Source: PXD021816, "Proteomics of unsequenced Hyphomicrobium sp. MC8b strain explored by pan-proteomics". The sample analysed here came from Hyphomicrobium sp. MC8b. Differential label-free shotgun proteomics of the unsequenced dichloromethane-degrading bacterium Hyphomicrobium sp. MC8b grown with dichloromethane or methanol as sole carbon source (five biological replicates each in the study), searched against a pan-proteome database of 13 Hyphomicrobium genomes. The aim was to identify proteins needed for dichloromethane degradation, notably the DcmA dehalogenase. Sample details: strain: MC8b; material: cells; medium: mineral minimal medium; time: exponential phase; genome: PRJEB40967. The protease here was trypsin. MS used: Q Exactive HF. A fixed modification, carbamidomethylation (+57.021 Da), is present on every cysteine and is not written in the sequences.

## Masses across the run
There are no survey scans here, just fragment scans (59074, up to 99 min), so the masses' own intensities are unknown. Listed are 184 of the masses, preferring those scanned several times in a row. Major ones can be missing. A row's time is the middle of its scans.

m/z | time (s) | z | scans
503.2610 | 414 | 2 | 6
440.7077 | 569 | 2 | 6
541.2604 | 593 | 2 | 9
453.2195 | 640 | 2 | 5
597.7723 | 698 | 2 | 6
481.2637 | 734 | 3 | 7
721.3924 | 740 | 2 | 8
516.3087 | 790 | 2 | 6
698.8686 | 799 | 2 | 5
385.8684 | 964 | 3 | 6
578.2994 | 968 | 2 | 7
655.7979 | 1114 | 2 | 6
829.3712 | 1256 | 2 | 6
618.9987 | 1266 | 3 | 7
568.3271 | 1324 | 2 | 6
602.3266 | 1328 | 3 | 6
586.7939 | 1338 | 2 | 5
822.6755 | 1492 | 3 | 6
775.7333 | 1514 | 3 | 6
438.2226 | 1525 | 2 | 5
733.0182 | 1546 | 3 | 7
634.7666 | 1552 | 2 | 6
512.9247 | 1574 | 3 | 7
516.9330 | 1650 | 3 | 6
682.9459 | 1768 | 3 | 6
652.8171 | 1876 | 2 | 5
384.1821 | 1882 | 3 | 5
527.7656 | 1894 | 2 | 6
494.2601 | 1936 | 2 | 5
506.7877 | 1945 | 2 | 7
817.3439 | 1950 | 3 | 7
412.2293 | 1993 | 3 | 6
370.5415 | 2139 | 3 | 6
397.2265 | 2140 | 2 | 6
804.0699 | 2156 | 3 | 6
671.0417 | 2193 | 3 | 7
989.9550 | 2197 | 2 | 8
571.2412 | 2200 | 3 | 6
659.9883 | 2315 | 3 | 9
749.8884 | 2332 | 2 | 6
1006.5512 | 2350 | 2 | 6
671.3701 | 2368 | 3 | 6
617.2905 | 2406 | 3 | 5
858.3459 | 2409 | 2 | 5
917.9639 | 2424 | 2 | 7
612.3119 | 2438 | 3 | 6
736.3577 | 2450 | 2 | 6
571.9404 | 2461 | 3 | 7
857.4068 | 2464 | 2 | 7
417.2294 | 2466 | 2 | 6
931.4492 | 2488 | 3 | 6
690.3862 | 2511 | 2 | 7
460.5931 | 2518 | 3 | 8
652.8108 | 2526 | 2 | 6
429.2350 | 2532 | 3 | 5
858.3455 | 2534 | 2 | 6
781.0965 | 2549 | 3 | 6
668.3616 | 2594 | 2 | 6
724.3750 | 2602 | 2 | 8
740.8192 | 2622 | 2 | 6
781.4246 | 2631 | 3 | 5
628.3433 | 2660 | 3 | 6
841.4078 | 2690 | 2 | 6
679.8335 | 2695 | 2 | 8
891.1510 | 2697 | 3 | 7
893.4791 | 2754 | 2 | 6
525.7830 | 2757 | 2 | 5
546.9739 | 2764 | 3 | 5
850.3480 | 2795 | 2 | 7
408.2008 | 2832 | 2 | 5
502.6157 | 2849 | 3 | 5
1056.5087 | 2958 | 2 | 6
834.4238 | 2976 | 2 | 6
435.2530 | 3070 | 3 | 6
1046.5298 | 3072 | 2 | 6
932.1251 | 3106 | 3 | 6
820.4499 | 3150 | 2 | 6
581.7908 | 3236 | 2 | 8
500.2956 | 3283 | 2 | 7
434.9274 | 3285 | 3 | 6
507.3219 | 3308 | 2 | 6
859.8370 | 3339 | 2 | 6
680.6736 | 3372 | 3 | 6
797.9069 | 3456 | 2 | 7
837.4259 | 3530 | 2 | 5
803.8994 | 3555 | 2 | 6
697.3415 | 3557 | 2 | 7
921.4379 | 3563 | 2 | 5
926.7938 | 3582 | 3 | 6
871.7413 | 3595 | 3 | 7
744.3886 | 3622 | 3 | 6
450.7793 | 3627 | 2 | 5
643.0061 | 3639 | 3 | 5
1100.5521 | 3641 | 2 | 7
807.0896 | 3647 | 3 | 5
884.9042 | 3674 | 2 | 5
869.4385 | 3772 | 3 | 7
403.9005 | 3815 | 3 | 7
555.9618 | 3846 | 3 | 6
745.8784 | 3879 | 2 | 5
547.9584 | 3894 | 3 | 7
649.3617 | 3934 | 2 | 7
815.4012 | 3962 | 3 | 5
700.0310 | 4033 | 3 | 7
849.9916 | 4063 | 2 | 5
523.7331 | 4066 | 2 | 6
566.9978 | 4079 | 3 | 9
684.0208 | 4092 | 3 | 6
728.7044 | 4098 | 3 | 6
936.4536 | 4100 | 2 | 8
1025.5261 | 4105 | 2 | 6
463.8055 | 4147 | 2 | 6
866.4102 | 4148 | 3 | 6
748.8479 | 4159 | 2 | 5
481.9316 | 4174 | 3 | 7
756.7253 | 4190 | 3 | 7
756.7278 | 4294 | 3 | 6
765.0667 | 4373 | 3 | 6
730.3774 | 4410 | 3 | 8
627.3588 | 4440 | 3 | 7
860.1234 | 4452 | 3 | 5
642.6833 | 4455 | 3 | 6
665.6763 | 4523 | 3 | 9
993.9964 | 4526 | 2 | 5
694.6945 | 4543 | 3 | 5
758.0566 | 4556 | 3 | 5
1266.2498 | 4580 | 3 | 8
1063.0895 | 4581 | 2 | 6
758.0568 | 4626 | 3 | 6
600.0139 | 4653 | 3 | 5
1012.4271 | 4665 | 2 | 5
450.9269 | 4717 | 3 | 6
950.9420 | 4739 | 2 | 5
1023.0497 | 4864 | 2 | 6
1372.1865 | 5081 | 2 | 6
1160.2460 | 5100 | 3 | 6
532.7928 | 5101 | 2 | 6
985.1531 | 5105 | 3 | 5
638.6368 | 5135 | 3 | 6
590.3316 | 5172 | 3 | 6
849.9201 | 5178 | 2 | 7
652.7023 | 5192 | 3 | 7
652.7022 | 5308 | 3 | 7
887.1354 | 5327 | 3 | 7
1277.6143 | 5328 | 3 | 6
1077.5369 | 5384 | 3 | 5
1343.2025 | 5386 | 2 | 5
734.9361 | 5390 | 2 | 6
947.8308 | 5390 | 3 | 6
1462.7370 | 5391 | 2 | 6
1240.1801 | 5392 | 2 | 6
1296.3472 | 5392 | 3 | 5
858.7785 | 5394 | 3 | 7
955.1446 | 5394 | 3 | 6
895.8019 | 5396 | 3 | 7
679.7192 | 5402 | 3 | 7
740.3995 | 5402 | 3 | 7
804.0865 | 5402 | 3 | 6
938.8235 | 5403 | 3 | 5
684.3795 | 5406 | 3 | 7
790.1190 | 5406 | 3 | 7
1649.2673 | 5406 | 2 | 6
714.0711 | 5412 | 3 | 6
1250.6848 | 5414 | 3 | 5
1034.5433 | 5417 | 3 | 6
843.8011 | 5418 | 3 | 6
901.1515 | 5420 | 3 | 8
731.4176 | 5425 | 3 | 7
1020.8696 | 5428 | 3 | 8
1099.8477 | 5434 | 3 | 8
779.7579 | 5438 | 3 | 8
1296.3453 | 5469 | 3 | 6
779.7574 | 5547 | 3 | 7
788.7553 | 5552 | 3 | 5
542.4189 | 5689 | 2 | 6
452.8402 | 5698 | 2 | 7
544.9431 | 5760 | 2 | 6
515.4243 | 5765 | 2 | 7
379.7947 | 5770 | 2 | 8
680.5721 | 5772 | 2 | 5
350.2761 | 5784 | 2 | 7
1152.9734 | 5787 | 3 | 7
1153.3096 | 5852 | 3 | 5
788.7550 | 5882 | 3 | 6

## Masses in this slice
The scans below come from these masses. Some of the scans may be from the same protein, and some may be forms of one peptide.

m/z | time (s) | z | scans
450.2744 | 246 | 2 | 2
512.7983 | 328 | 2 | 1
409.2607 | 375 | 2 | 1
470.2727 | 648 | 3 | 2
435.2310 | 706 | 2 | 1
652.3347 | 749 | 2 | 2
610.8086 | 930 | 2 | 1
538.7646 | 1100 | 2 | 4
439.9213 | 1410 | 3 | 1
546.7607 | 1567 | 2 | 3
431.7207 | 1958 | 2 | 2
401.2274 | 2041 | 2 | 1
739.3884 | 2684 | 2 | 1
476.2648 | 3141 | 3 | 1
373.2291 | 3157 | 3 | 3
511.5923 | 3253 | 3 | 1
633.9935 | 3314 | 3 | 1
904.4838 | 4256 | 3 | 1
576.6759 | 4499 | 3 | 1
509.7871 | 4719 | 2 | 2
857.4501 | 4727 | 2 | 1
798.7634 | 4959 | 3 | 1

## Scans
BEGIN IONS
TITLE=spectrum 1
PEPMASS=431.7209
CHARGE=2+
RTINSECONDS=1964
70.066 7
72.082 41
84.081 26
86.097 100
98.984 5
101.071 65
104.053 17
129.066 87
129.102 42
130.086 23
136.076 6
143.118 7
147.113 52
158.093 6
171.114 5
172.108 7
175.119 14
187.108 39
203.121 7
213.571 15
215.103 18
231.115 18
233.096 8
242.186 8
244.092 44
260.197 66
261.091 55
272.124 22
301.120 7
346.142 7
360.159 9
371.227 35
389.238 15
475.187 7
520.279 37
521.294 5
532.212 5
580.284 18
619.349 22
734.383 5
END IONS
Sequences that fit: {"AGDVMELK": "99%"}
Marked peaks:
m/z 72.082: V immonium
m/z 84.081: K-NH3 immonium
m/z 86.097: L/I immonium
m/z 101.071: a2
m/z 104.053: M immonium
m/z 129.066: b2
m/z 129.102: y1-H2O
m/z 130.086: y1-NH3
m/z 147.113: y1
m/z 187.108: int. DV-CO
m/z 203.121: int. VM-CO
m/z 215.103: int. DV
m/z 231.115: int. VM
m/z 233.096: int. ME-CO
m/z 242.186: y2-H2O
m/z 244.092: b3
m/z 260.197: y2
m/z 261.091: int. ME
m/z 272.124: int. GDV
m/z 346.142: int. DVM
m/z 360.159: int. VME
m/z 371.227: y3-H2O
m/z 389.238: y3
m/z 475.187: int. DVME
m/z 520.279: y4
m/z 619.349: y5

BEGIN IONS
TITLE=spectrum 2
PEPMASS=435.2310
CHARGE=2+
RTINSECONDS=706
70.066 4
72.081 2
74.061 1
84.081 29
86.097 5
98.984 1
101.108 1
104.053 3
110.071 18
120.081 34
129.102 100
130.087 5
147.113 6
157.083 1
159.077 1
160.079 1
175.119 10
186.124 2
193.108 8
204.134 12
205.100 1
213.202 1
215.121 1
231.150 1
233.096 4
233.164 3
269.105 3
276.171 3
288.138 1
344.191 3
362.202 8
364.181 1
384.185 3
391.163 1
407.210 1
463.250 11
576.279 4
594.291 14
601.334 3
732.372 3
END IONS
Sequences that fit: {"FKMTGTGK": "99%"}
Marked peaks:
m/z 74.061: T immonium
m/z 84.081: K-NH3 immonium
m/z 101.108: K immonium
m/z 104.053: M immonium
m/z 120.081: F immonium
m/z 129.102: y1-H2O
m/z 130.087: y1-NH3
m/z 147.113: y1
m/z 186.124: y2-H2O
m/z 204.134: y2
m/z 276.171: b2
m/z 344.191: y4-H2O
m/z 362.202: y4
m/z 391.163: int. MTGT
m/z 407.210: b3
m/z 463.250: y5
m/z 576.279: y6-H2O
m/z 594.291: y6

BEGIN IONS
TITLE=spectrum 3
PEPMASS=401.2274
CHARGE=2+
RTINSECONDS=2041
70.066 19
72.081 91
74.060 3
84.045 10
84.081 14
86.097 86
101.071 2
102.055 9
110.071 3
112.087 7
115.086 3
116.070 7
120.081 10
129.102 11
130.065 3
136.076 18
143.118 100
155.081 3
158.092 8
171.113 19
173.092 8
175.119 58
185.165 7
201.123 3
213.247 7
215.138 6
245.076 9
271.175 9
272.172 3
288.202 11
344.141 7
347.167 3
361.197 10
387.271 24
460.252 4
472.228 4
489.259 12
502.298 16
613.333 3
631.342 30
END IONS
Sequences that fit: {"IGEDVIR": "90%"}
Marked peaks:
m/z 72.081: V immonium
m/z 84.045: E-H2O immonium
m/z 86.097: L/I immonium
m/z 102.055: E immonium
m/z 112.087: R-NH3 immonium
m/z 143.118: a2
m/z 158.092: y1-NH3
m/z 171.113: b2
m/z 175.119: y1
m/z 245.076: int. ED
m/z 271.175: y2-NH3
m/z 288.202: y2
m/z 387.271: y3
m/z 502.298: y4
m/z 613.333: y5-H2O
m/z 631.342: y5

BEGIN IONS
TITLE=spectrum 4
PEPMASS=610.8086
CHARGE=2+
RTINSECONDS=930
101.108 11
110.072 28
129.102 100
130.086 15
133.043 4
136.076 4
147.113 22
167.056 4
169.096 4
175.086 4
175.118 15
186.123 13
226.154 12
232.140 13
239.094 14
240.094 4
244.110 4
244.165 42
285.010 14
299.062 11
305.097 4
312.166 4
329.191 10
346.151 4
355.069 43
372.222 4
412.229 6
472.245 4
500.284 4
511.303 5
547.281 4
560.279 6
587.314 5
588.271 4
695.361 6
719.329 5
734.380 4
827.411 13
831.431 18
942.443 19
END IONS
Sequences that fit: {"KTCPFSGAGAPK": "99%"}
Marked peaks:
m/z 101.108: a1
m/z 129.102: y1-H2O
m/z 130.086: y1-NH3
m/z 133.043: C(cam) immonium
m/z 147.113: y1
m/z 226.154: y2-H2O
m/z 244.165: y2
m/z 372.222: y4
m/z 500.284: y6
m/z 587.314: y7
m/z 734.380: y8
m/z 831.431: y9

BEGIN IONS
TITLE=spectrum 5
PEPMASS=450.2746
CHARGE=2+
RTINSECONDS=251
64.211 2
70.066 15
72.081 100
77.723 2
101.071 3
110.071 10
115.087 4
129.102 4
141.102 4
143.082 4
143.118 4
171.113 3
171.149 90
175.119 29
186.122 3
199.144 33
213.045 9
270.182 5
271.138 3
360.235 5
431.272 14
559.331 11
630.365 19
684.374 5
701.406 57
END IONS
Sequences that fit: {"VVAAQAGKR": "99%"}
Marked peaks:
m/z 72.081: V immonium
m/z 101.071: Q immonium
m/z 115.087: int. AA-CO
m/z 143.082: int. AA
m/z 143.118: int. VA-CO
m/z 171.113: int. VA
m/z 171.149: a2
m/z 175.119: y1
m/z 186.122: int. GK
m/z 199.144: b2
m/z 270.182: b3
m/z 271.138: int. AAQ
m/z 360.235: y3
m/z 431.272: y4
m/z 559.331: y5
m/z 630.365: y6
m/z 684.374: y7-NH3
m/z 701.406: y7

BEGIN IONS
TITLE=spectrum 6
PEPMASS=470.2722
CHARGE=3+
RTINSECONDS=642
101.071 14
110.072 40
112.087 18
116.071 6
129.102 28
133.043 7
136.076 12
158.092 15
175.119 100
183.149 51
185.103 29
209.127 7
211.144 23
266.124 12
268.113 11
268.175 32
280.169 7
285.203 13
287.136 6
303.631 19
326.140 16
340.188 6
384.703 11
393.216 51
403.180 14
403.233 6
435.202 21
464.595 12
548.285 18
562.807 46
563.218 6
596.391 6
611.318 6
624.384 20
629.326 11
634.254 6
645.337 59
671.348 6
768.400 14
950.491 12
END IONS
Sequences that fit: {"KRPIEPERIDR": "99%"}
Marked peaks:
m/z 112.087: R-NH3 immonium
m/z 158.092: y1-NH3
m/z 175.119: y1
m/z 183.149: int. PI-CO
m/z 211.144: int. PI
m/z 268.175: b2-NH3
m/z 280.169: y4^2
m/z 285.203: b2
m/z 340.188: int. PIE
m/z 384.703: y6-NH3^2
m/z 393.216: y6^2
m/z 403.233: y3
m/z 464.595: precursor-NH3^3
m/z 562.807: y9^2
m/z 596.391: a5
m/z 611.318: int. PERID
m/z 624.384: b5
m/z 671.348: y5-NH3
m/z 768.400: y6-NH3
Likely interfering peptide: AGHHCAQPLMER, 3+, precursor 469.55. Ions: b3 266.124, b4 403.180, y3 435.202, y4 548.285, b5 563.218, b6 634.254, y5 645.337

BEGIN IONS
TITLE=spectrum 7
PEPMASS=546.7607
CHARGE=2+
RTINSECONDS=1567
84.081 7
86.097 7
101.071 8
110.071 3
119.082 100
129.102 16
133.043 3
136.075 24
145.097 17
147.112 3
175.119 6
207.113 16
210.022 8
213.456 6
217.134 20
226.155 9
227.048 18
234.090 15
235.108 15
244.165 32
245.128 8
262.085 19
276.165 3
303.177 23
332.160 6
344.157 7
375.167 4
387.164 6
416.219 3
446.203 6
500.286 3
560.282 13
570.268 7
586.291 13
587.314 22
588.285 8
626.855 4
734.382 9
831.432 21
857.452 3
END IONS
Relative to scan 4, this peptide measures about 128.10 Da lighter. Recurring here: that scan's y1, y2, y6, y7, y8 and y9.
Sequences that fit: {"TCPFSGAGAPK": "99%"}
Marked peaks:
m/z 84.081: K-NH3 immonium
m/z 129.102: y1-H2O
m/z 133.043: C(cam) immonium
m/z 147.112: y1
m/z 226.155: y2-H2O
m/z 234.090: a2
m/z 244.165: y2
m/z 262.085: b2
m/z 332.160: int. PFS
m/z 416.219: y9^2
m/z 500.286: y6
m/z 587.314: y7
m/z 734.382: y8
m/z 831.432: y9

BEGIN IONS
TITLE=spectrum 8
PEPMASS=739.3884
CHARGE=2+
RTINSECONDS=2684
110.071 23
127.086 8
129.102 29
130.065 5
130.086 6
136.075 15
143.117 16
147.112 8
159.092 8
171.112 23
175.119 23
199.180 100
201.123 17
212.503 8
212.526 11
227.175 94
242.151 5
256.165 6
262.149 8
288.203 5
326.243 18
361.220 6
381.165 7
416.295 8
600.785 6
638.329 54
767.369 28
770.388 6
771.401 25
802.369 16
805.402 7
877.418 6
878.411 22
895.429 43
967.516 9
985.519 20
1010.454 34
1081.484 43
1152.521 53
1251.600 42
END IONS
Sequences that fit: {"LIVAADQEGGYVSR": "99%"}
Marked peaks:
m/z 136.075: Y immonium
m/z 143.117: int. VA-CO
m/z 171.112: int. VA
m/z 175.119: y1
m/z 199.180: a2
m/z 227.175: b2
m/z 242.151: int. VAA
m/z 262.149: y2
m/z 326.243: b3
m/z 361.220: y3
m/z 638.329: y6
m/z 767.369: y7
m/z 877.418: y8-H2O
m/z 878.411: y8-NH3
m/z 895.429: y8
m/z 1010.454: y9
m/z 1081.484: y10
m/z 1152.521: y11
m/z 1251.600: y12

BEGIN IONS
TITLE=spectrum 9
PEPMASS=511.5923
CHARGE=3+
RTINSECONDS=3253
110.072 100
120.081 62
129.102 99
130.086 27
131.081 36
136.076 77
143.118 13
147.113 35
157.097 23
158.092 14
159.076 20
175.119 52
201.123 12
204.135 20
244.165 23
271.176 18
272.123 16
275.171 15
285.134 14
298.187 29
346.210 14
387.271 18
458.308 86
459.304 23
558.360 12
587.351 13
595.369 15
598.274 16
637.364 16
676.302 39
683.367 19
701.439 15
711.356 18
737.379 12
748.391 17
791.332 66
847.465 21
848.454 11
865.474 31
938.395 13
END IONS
Sequences that fit: {"DFRDAADFHAVLR": "99%"}
Marked peaks:
m/z 110.072: H immonium
m/z 120.081: F immonium
m/z 158.092: y1-NH3
m/z 175.119: y1
m/z 271.176: y2-NH3
m/z 285.134: int. FH
m/z 298.187: y5^2
m/z 387.271: y3
m/z 458.308: y4
m/z 595.369: y5
m/z 676.302: b6
m/z 791.332: b7
m/z 938.395: b8

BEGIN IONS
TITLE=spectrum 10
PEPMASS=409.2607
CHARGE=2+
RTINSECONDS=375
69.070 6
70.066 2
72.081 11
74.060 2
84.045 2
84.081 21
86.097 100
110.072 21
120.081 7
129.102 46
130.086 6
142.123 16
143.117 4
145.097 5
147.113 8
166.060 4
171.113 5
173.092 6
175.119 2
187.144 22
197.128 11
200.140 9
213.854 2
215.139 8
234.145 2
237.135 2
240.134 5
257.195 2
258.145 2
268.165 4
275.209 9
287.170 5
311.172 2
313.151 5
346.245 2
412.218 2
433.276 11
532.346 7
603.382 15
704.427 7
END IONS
Sequences that fit: {"ITAVSAKK": "99%"}
Marked peaks:
m/z 72.081: V immonium
m/z 74.060: T immonium
m/z 84.081: K-NH3 immonium
m/z 86.097: L/I immonium
m/z 129.102: y1-H2O
m/z 130.086: y1-NH3
m/z 143.117: int. AV-CO
m/z 145.097: int. TA-CO
m/z 147.113: y1
m/z 171.113: int. AV
m/z 173.092: int. TA
m/z 187.144: a2
m/z 197.128: b2-H2O
m/z 200.140: int. AK
m/z 215.139: b2
m/z 240.134: int. AVS-H2O
m/z 257.195: y2-H2O
m/z 258.145: int. AVS
m/z 268.165: b3-H2O
m/z 275.209: y2
m/z 287.170: int. SAK
m/z 346.245: y3
m/z 433.276: y4
m/z 532.346: y5
m/z 603.382: y6
m/z 704.427: y7

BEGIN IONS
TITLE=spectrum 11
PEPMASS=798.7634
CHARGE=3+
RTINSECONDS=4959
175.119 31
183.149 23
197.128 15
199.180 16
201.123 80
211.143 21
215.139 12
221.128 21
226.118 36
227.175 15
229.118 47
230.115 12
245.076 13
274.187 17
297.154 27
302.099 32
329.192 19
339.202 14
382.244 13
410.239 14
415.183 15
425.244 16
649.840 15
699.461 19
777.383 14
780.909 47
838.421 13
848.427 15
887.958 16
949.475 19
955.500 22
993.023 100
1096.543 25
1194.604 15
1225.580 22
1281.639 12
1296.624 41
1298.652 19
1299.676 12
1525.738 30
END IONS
Sequences that fit: {"APNIPILDYVSPSVWAWRPGR": "90%"}
Marked peaks:
m/z 175.119: y1
m/z 329.192: y3
m/z 649.840: y11^2
m/z 780.909: y13^2
m/z 838.421: y14^2
m/z 1194.604: y10-NH3
m/z 1281.639: y11-NH3
m/z 1298.652: y11

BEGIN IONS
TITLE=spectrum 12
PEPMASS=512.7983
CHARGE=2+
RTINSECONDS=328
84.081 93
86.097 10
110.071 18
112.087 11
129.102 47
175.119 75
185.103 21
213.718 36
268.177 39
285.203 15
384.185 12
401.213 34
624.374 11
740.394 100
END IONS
Relative to scan 6, the neutral mass is about 384.21 Da lighter. Shared peaks include scan 6's b2, b5 and y1.
Sequences that fit: {"KRPIEPER": "75%"}
Marked peaks:
m/z 84.081: K-NH3 immonium
m/z 86.097: L/I immonium
m/z 112.087: R-NH3 immonium
m/z 175.119: y1
m/z 268.177: b2-NH3
m/z 285.203: b2
m/z 384.185: y3-NH3
m/z 401.213: y3
m/z 624.374: b5
m/z 740.394: y6

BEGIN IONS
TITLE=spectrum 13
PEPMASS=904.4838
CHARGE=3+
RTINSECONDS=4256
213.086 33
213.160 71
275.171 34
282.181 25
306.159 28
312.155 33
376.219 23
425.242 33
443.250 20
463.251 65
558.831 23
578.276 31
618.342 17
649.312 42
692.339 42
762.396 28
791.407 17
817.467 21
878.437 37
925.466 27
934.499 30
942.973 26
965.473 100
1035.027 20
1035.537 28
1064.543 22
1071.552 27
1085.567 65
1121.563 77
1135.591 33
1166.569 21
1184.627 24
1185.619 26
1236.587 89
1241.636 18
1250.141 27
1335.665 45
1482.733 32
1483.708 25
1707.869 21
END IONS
Sequences that fit: {"KALDAAKHPALLM[+15.9949]VDGVSSVGSLEMR": "90%"}
Marked peaks:
m/z 282.181: int. PAL
m/z 306.159: y2
m/z 558.831: b11^2
m/z 692.339: y6
m/z 791.407: y7
m/z 817.467: b8-H2O
m/z 878.437: y8
m/z 965.473: y9
m/z 1064.543: y10
m/z 1071.552: y20^2
m/z 1121.563: y11
m/z 1236.587: y12
m/z 1335.665: y13

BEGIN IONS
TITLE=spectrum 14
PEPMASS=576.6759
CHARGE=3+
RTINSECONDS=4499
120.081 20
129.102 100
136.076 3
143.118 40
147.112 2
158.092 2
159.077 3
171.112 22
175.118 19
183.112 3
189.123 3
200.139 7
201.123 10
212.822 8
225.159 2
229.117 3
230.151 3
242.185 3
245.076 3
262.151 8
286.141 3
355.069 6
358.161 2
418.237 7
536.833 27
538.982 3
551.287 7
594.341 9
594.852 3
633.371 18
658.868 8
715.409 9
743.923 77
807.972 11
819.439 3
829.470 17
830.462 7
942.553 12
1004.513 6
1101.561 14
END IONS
Sequences that fit: {"IKGLEDLLGRPLFTR": "99%"}
Marked peaks:
m/z 120.081: F immonium
m/z 143.118: int. GL-CO
m/z 158.092: y1-NH3
m/z 171.112: int. GL
m/z 175.118: y1
m/z 201.123: int. DL-CO
m/z 225.159: b2-NH3
m/z 229.117: int. DL
m/z 242.185: b2
m/z 245.076: int. ED
m/z 358.161: int. LED
m/z 536.833: y9^2
m/z 538.982: y14^3
m/z 594.341: y10^2
m/z 633.371: y5
m/z 658.868: y11^2
m/z 715.409: y12^2
m/z 743.923: y13^2
m/z 807.972: y14^2
m/z 829.470: y7-NH3
m/z 942.553: y8-NH3

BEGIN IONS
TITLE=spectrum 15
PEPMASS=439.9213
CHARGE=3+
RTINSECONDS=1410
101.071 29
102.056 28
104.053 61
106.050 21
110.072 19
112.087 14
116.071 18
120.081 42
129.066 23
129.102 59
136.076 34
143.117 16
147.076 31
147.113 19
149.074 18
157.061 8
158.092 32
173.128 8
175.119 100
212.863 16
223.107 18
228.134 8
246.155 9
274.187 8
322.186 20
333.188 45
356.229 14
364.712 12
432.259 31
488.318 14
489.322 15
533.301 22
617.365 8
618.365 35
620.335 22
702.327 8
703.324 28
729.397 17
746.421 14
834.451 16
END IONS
Sequences that fit: {"KLNITQSTVSAR": "99%"}
Marked peaks:
m/z 101.071: Q immonium
m/z 112.087: R-NH3 immonium
m/z 158.092: y1-NH3
m/z 175.119: y1
m/z 246.155: y2
m/z 333.188: y3
m/z 356.229: b3
m/z 432.259: y4
m/z 533.301: y5
m/z 620.335: y6

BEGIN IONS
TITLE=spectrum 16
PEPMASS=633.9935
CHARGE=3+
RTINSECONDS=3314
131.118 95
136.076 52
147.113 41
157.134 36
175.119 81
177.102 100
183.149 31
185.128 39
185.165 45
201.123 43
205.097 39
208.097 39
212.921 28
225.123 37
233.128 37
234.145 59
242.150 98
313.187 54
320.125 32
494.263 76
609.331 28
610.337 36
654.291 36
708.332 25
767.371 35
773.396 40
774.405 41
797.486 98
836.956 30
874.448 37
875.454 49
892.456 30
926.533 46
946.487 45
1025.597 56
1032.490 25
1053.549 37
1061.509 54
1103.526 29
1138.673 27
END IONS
Sequences that fit: {"LQALIEEAHQICPYSK": "99%"}
Marked peaks:
m/z 136.076: Y immonium
m/z 147.113: y1
m/z 225.123: b2-NH3
m/z 234.145: y2
m/z 242.150: b2
m/z 313.187: b3
m/z 494.263: y4
m/z 654.291: y5
m/z 767.371: y6
m/z 1032.490: y8
m/z 1103.526: y9

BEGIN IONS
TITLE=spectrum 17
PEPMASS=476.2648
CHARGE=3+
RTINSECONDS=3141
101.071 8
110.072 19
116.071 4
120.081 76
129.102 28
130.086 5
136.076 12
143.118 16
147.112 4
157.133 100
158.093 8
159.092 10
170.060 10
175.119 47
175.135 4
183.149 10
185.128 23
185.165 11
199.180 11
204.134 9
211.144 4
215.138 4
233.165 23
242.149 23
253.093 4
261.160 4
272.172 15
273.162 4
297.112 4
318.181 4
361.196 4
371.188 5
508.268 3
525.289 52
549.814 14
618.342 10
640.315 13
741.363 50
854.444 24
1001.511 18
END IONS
Sequences that fit: {"AIAGIFITDHNVR": "99%"}
Marked peaks:
m/z 110.072: H immonium
m/z 120.081: F immonium
m/z 157.133: a2
m/z 158.093: y1-NH3
m/z 175.119: y1
m/z 185.128: b2
m/z 215.138: int. IT
m/z 233.165: int. IF-CO
m/z 242.149: int. IAG
m/z 253.093: int. DH
m/z 261.160: int. IF
m/z 318.181: int. GIF
m/z 371.188: y6^2
m/z 525.289: y4
m/z 640.315: y5
m/z 741.363: y6
m/z 854.444: y7
m/z 1001.511: y8

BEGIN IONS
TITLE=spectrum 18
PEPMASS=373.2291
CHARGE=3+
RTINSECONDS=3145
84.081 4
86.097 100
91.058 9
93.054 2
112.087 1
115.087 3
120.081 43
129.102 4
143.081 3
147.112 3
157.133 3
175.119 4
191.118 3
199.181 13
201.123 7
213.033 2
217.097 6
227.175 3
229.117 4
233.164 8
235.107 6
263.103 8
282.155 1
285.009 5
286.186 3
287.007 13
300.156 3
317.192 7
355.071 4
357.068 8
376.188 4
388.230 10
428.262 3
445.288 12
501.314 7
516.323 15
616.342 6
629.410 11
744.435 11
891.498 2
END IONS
Sequences that fit: {"ILFDLAAARK": "99%"}
Marked peaks:
m/z 84.081: K-NH3 immonium
m/z 86.097: L/I immonium
m/z 112.087: R-NH3 immonium
m/z 115.087: int. AA-CO
m/z 120.081: F immonium
m/z 129.102: y1-H2O
m/z 143.081: int. AA
m/z 147.112: y1
m/z 199.181: a2
m/z 201.123: int. DL-CO
m/z 227.175: b2
m/z 229.117: int. DL
m/z 235.107: int. FD-CO
m/z 263.103: int. FD
m/z 286.186: y2-NH3
m/z 300.156: int. DLA
m/z 376.188: int. LFD
m/z 428.262: y4-NH3
m/z 445.288: y4
m/z 516.323: y5
m/z 629.410: y6
m/z 744.435: b7
m/z 891.498: y8

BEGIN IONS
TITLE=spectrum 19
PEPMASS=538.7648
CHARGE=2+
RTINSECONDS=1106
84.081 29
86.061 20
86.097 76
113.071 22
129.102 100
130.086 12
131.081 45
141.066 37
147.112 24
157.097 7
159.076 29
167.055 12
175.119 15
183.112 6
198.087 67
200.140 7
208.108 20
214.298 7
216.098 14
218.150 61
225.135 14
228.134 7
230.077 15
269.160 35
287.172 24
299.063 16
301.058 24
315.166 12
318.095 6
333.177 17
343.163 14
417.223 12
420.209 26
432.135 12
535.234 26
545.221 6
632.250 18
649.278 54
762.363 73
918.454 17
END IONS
Sequences that fit: {"GTGVLNDSDAK": "99%"}
Marked peaks:
m/z 84.081: K-NH3 immonium
m/z 86.097: L/I immonium
m/z 129.102: y1-H2O
m/z 130.086: y1-NH3
m/z 131.081: a2
m/z 141.066: b2-H2O
m/z 147.112: y1
m/z 157.097: int. GV
m/z 159.076: b2
m/z 198.087: b3-H2O
m/z 200.140: y2-H2O
m/z 216.098: b3
m/z 218.150: y2
m/z 228.134: int. LN
m/z 230.077: int. ND
m/z 287.172: a4
m/z 315.166: b4
m/z 318.095: int. DSD
m/z 333.177: y3
m/z 343.163: int. LND
m/z 420.209: y4
m/z 432.135: int. NDSD
m/z 535.234: y5
m/z 632.250: y6-NH3
m/z 649.278: y6
m/z 762.363: y7
m/z 918.454: y9

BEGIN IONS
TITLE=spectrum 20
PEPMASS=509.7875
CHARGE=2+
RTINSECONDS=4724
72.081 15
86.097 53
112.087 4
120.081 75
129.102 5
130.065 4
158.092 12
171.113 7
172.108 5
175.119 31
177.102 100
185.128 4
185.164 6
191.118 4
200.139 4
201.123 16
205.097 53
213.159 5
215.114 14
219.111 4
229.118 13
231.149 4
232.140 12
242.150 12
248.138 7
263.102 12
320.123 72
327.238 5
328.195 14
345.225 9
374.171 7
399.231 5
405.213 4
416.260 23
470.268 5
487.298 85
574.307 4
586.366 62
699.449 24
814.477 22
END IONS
Sequences that fit: {"GFDLVAALGR": "99%"}
Marked peaks:
m/z 72.081: V immonium
m/z 86.097: L/I immonium
m/z 112.087: R-NH3 immonium
m/z 120.081: F immonium
m/z 158.092: y1-NH3
m/z 171.113: int. VA
m/z 175.119: y1
m/z 177.102: a2
m/z 185.128: int. AL
m/z 185.164: int. LV-CO
m/z 201.123: int. DL-CO
m/z 205.097: b2
m/z 213.159: int. LV
m/z 215.114: y2-NH3
m/z 229.118: int. DL
m/z 232.140: y2
m/z 242.150: int. VAA
m/z 263.102: int. FD
m/z 320.123: b3
m/z 328.195: y3-NH3
m/z 345.225: y3
m/z 399.231: y4-NH3
m/z 416.260: y4
m/z 470.268: y5-NH3
m/z 487.298: y5
m/z 586.366: y6
m/z 699.449: y7
m/z 814.477: y8

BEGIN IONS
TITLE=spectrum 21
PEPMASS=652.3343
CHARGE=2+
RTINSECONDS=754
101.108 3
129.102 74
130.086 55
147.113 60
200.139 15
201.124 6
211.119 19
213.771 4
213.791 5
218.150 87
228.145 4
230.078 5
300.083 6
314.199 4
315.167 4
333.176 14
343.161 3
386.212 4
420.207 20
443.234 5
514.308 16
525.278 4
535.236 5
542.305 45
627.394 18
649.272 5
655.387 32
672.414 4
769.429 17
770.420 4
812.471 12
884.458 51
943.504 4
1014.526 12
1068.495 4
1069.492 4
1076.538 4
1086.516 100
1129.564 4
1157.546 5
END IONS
Relative to scan 19, this peptide measures about 227.14 Da heavier. Shared peaks include that scan's y1, y2, y3, y4, y5 and y6. Shifted by that mass: scan 19's b2 to 386.212 (b4 here), b3 to 443.234 (b5 here), b4 to 542.305 (b6 here).
Sequences that fit: {"ARGTGVLNDSDAK": "99%"}
Marked peaks:
m/z 101.108: K immonium
m/z 129.102: y1-H2O
m/z 130.086: y1-NH3
m/z 147.113: y1
m/z 200.139: y2-H2O
m/z 201.124: y2-NH3
m/z 211.119: b2-NH3
m/z 218.150: y2
m/z 228.145: b2
m/z 230.078: int. ND
m/z 315.167: y3-H2O
m/z 333.176: y3
m/z 343.161: int. LND
m/z 386.212: b4
m/z 420.207: y4
m/z 443.234: b5
m/z 514.308: a6
m/z 525.278: b6-NH3
m/z 535.236: y5
m/z 542.305: b6
m/z 627.394: a7
m/z 649.272: y6
m/z 655.387: b7
m/z 769.429: b8
m/z 884.458: b9
m/z 1068.495: b11-H2O
m/z 1069.492: b11-NH3
m/z 1086.516: b11
m/z 1129.564: a12
m/z 1157.546: b12

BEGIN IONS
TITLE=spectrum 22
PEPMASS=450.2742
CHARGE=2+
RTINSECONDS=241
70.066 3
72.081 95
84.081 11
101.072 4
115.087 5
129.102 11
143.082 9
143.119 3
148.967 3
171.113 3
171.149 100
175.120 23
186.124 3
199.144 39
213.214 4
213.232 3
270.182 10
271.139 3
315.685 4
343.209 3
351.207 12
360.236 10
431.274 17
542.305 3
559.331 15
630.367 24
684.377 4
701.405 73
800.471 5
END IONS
The same precursor as scan 5 and at about the same time. The peaks in common include scan 5's b2, b3, y1, y3, y4, y5, y6 and y7.
Sequences that fit: {"VVAAQAGKR": "99%"}
Marked peaks:
m/z 72.081: V immonium
m/z 84.081: K-NH3 immonium
m/z 101.072: Q immonium
m/z 115.087: int. AA-CO
m/z 143.082: int. AA
m/z 143.119: int. VA-CO
m/z 171.113: int. VA
m/z 171.149: a2
m/z 175.120: y1
m/z 186.124: int. GK
m/z 199.144: b2
m/z 270.182: b3
m/z 271.139: int. AAQ
m/z 315.685: y6^2
m/z 343.209: y3-NH3
m/z 351.207: y7^2
m/z 360.236: y3
m/z 431.274: y4
m/z 542.305: y5-NH3
m/z 559.331: y5
m/z 630.367: y6
m/z 684.377: y7-NH3
m/z 701.405: y7
m/z 800.471: y8

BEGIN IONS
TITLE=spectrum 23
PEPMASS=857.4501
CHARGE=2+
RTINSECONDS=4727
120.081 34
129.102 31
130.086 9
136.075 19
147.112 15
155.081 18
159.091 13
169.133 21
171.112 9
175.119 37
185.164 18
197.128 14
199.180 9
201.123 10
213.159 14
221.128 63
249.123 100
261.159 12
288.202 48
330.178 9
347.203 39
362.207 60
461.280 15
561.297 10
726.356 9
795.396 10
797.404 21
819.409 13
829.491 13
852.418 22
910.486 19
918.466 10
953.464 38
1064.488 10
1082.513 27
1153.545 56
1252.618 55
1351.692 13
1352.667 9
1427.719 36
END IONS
Sequences that fit: {"TFLVVAETGSFVDTAR at M+1": "99%"}
Marked peaks:
m/z 120.081: F immonium
m/z 171.112: int. VA
m/z 175.119: y1
m/z 185.164: int. LV-CO
m/z 213.159: int. LV
m/z 221.128: a2
m/z 249.123: b2
m/z 261.159: int. FL
m/z 330.178: y3-NH3
m/z 347.203: y3
m/z 362.207: b3
m/z 461.280: b4
m/z 561.297: y5
m/z 795.396: y7
m/z 852.418: y8
m/z 953.464: y9
m/z 1064.488: y10-H2O
m/z 1082.513: y10
m/z 1153.545: y11
m/z 1252.618: y12
m/z 1351.692: y13

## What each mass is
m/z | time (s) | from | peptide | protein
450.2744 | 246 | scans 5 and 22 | VVAAQAGKR | rpmI
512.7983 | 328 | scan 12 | KRPIEPER (uncertain) | nrdR, if the peptide is right
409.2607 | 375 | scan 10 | ITAVSAKK | rpsR
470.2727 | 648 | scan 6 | KRPIEPERIDR | nrdR
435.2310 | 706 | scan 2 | FKMTGTGK | rpmI
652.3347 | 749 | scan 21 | ARGTGVLNDSDAK | rpmI
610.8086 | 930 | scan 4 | KTCPFSGAGAPK | rpsR
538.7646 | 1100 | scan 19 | GTGVLNDSDAK | rpmI
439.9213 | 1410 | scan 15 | KLNITQSTVSAR | DNA-binding transcriptional regulator, LysR family (A0A1I7N1U2)
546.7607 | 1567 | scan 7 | TCPFSGAGAPK | rpsR
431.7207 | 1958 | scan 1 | AGDVMELK | 2-keto-4-pentenoate hydratase/2-oxohepta-3-ene-1,7-dioic acid hydratase (Catechol pathway) (A0A1I7NQ31)
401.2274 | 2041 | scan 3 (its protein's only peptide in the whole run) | IGEDVIR | Dihydrofolate reductase (A0A1I7MWC9) (rests on one peptide)
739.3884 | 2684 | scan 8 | LIVAADQEGGYVSR | beta-N-acetylhexosaminidase (A0A1I7MWW1)
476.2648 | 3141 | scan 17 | AIAGIFITDHNVR | beta-N-acetylhexosaminidase (A0A1I7MWW1)
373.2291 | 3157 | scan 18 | ILFDLAAARK | -
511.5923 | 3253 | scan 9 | DFRDAADFHAVLR | a variant or close relative of nrdR
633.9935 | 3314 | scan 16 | LQALIEEAHQICPYSK | -
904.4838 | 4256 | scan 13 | KALDAAKHPALLM[+15.9949]VDGVSSVGSLEMR | -
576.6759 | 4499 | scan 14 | IKGLEDLLGRPLFTR | DNA-binding transcriptional regulator, LysR family (A0A1I7N1U2)
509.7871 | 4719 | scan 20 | GFDLVAALGR | lpxB
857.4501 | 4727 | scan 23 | TFLVVAETGSFVDTAR at M+1 | DNA-binding transcriptional regulator, LysR family (A0A1I7N1U2)
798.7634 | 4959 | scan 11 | APNIPILDYVSPSVWAWRPGR | lpxB

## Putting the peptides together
- Scans 2, 5, 19, 21 and 22: 4 peptides of Large ribosomal subunit protein bL35 (rpmI, A0A1I7MU68, Hyphomicrobium facile). These scans cover residues 14-30 and 44-56 of its 66 residues.
- Scans 4, 7 and 10: 3 peptides of Small ribosomal subunit protein bS18 (rpsR, A0A1I7NWH7, Hyphomicrobium facile). These scans cover residues 20-31 and 55-62 of its 84 residues.
- Scans 6 and 9: 2 peptides of Transcriptional repressor NrdR (nrdR, A0A1I7NF97, Hyphomicrobium facile) or of its close relatives. Scan 12 may belong here too.
- Scans 8 and 17: 2 peptides of beta-N-acetylhexosaminidase (SAMN04488557_0620, A0A1I7MWW1, Hyphomicrobium facile). These scans cover residues 126-138 and 164-177 of its 457 residues.
- Scans 11 and 20: 2 peptides of Lipid-A-disaccharide synthase (lpxB, A0A1I7NFW5, Hyphomicrobium facile). These scans cover residues 160-169 and 536-556 of its 822 residues.
- Scans 14, 15 and 23: 3 peptides of DNA-binding transcriptional regulator, LysR family (SAMN04488557_1055, A0A1I7N1U2, Hyphomicrobium facile). These scans cover residues 8-50 of its 282 residues.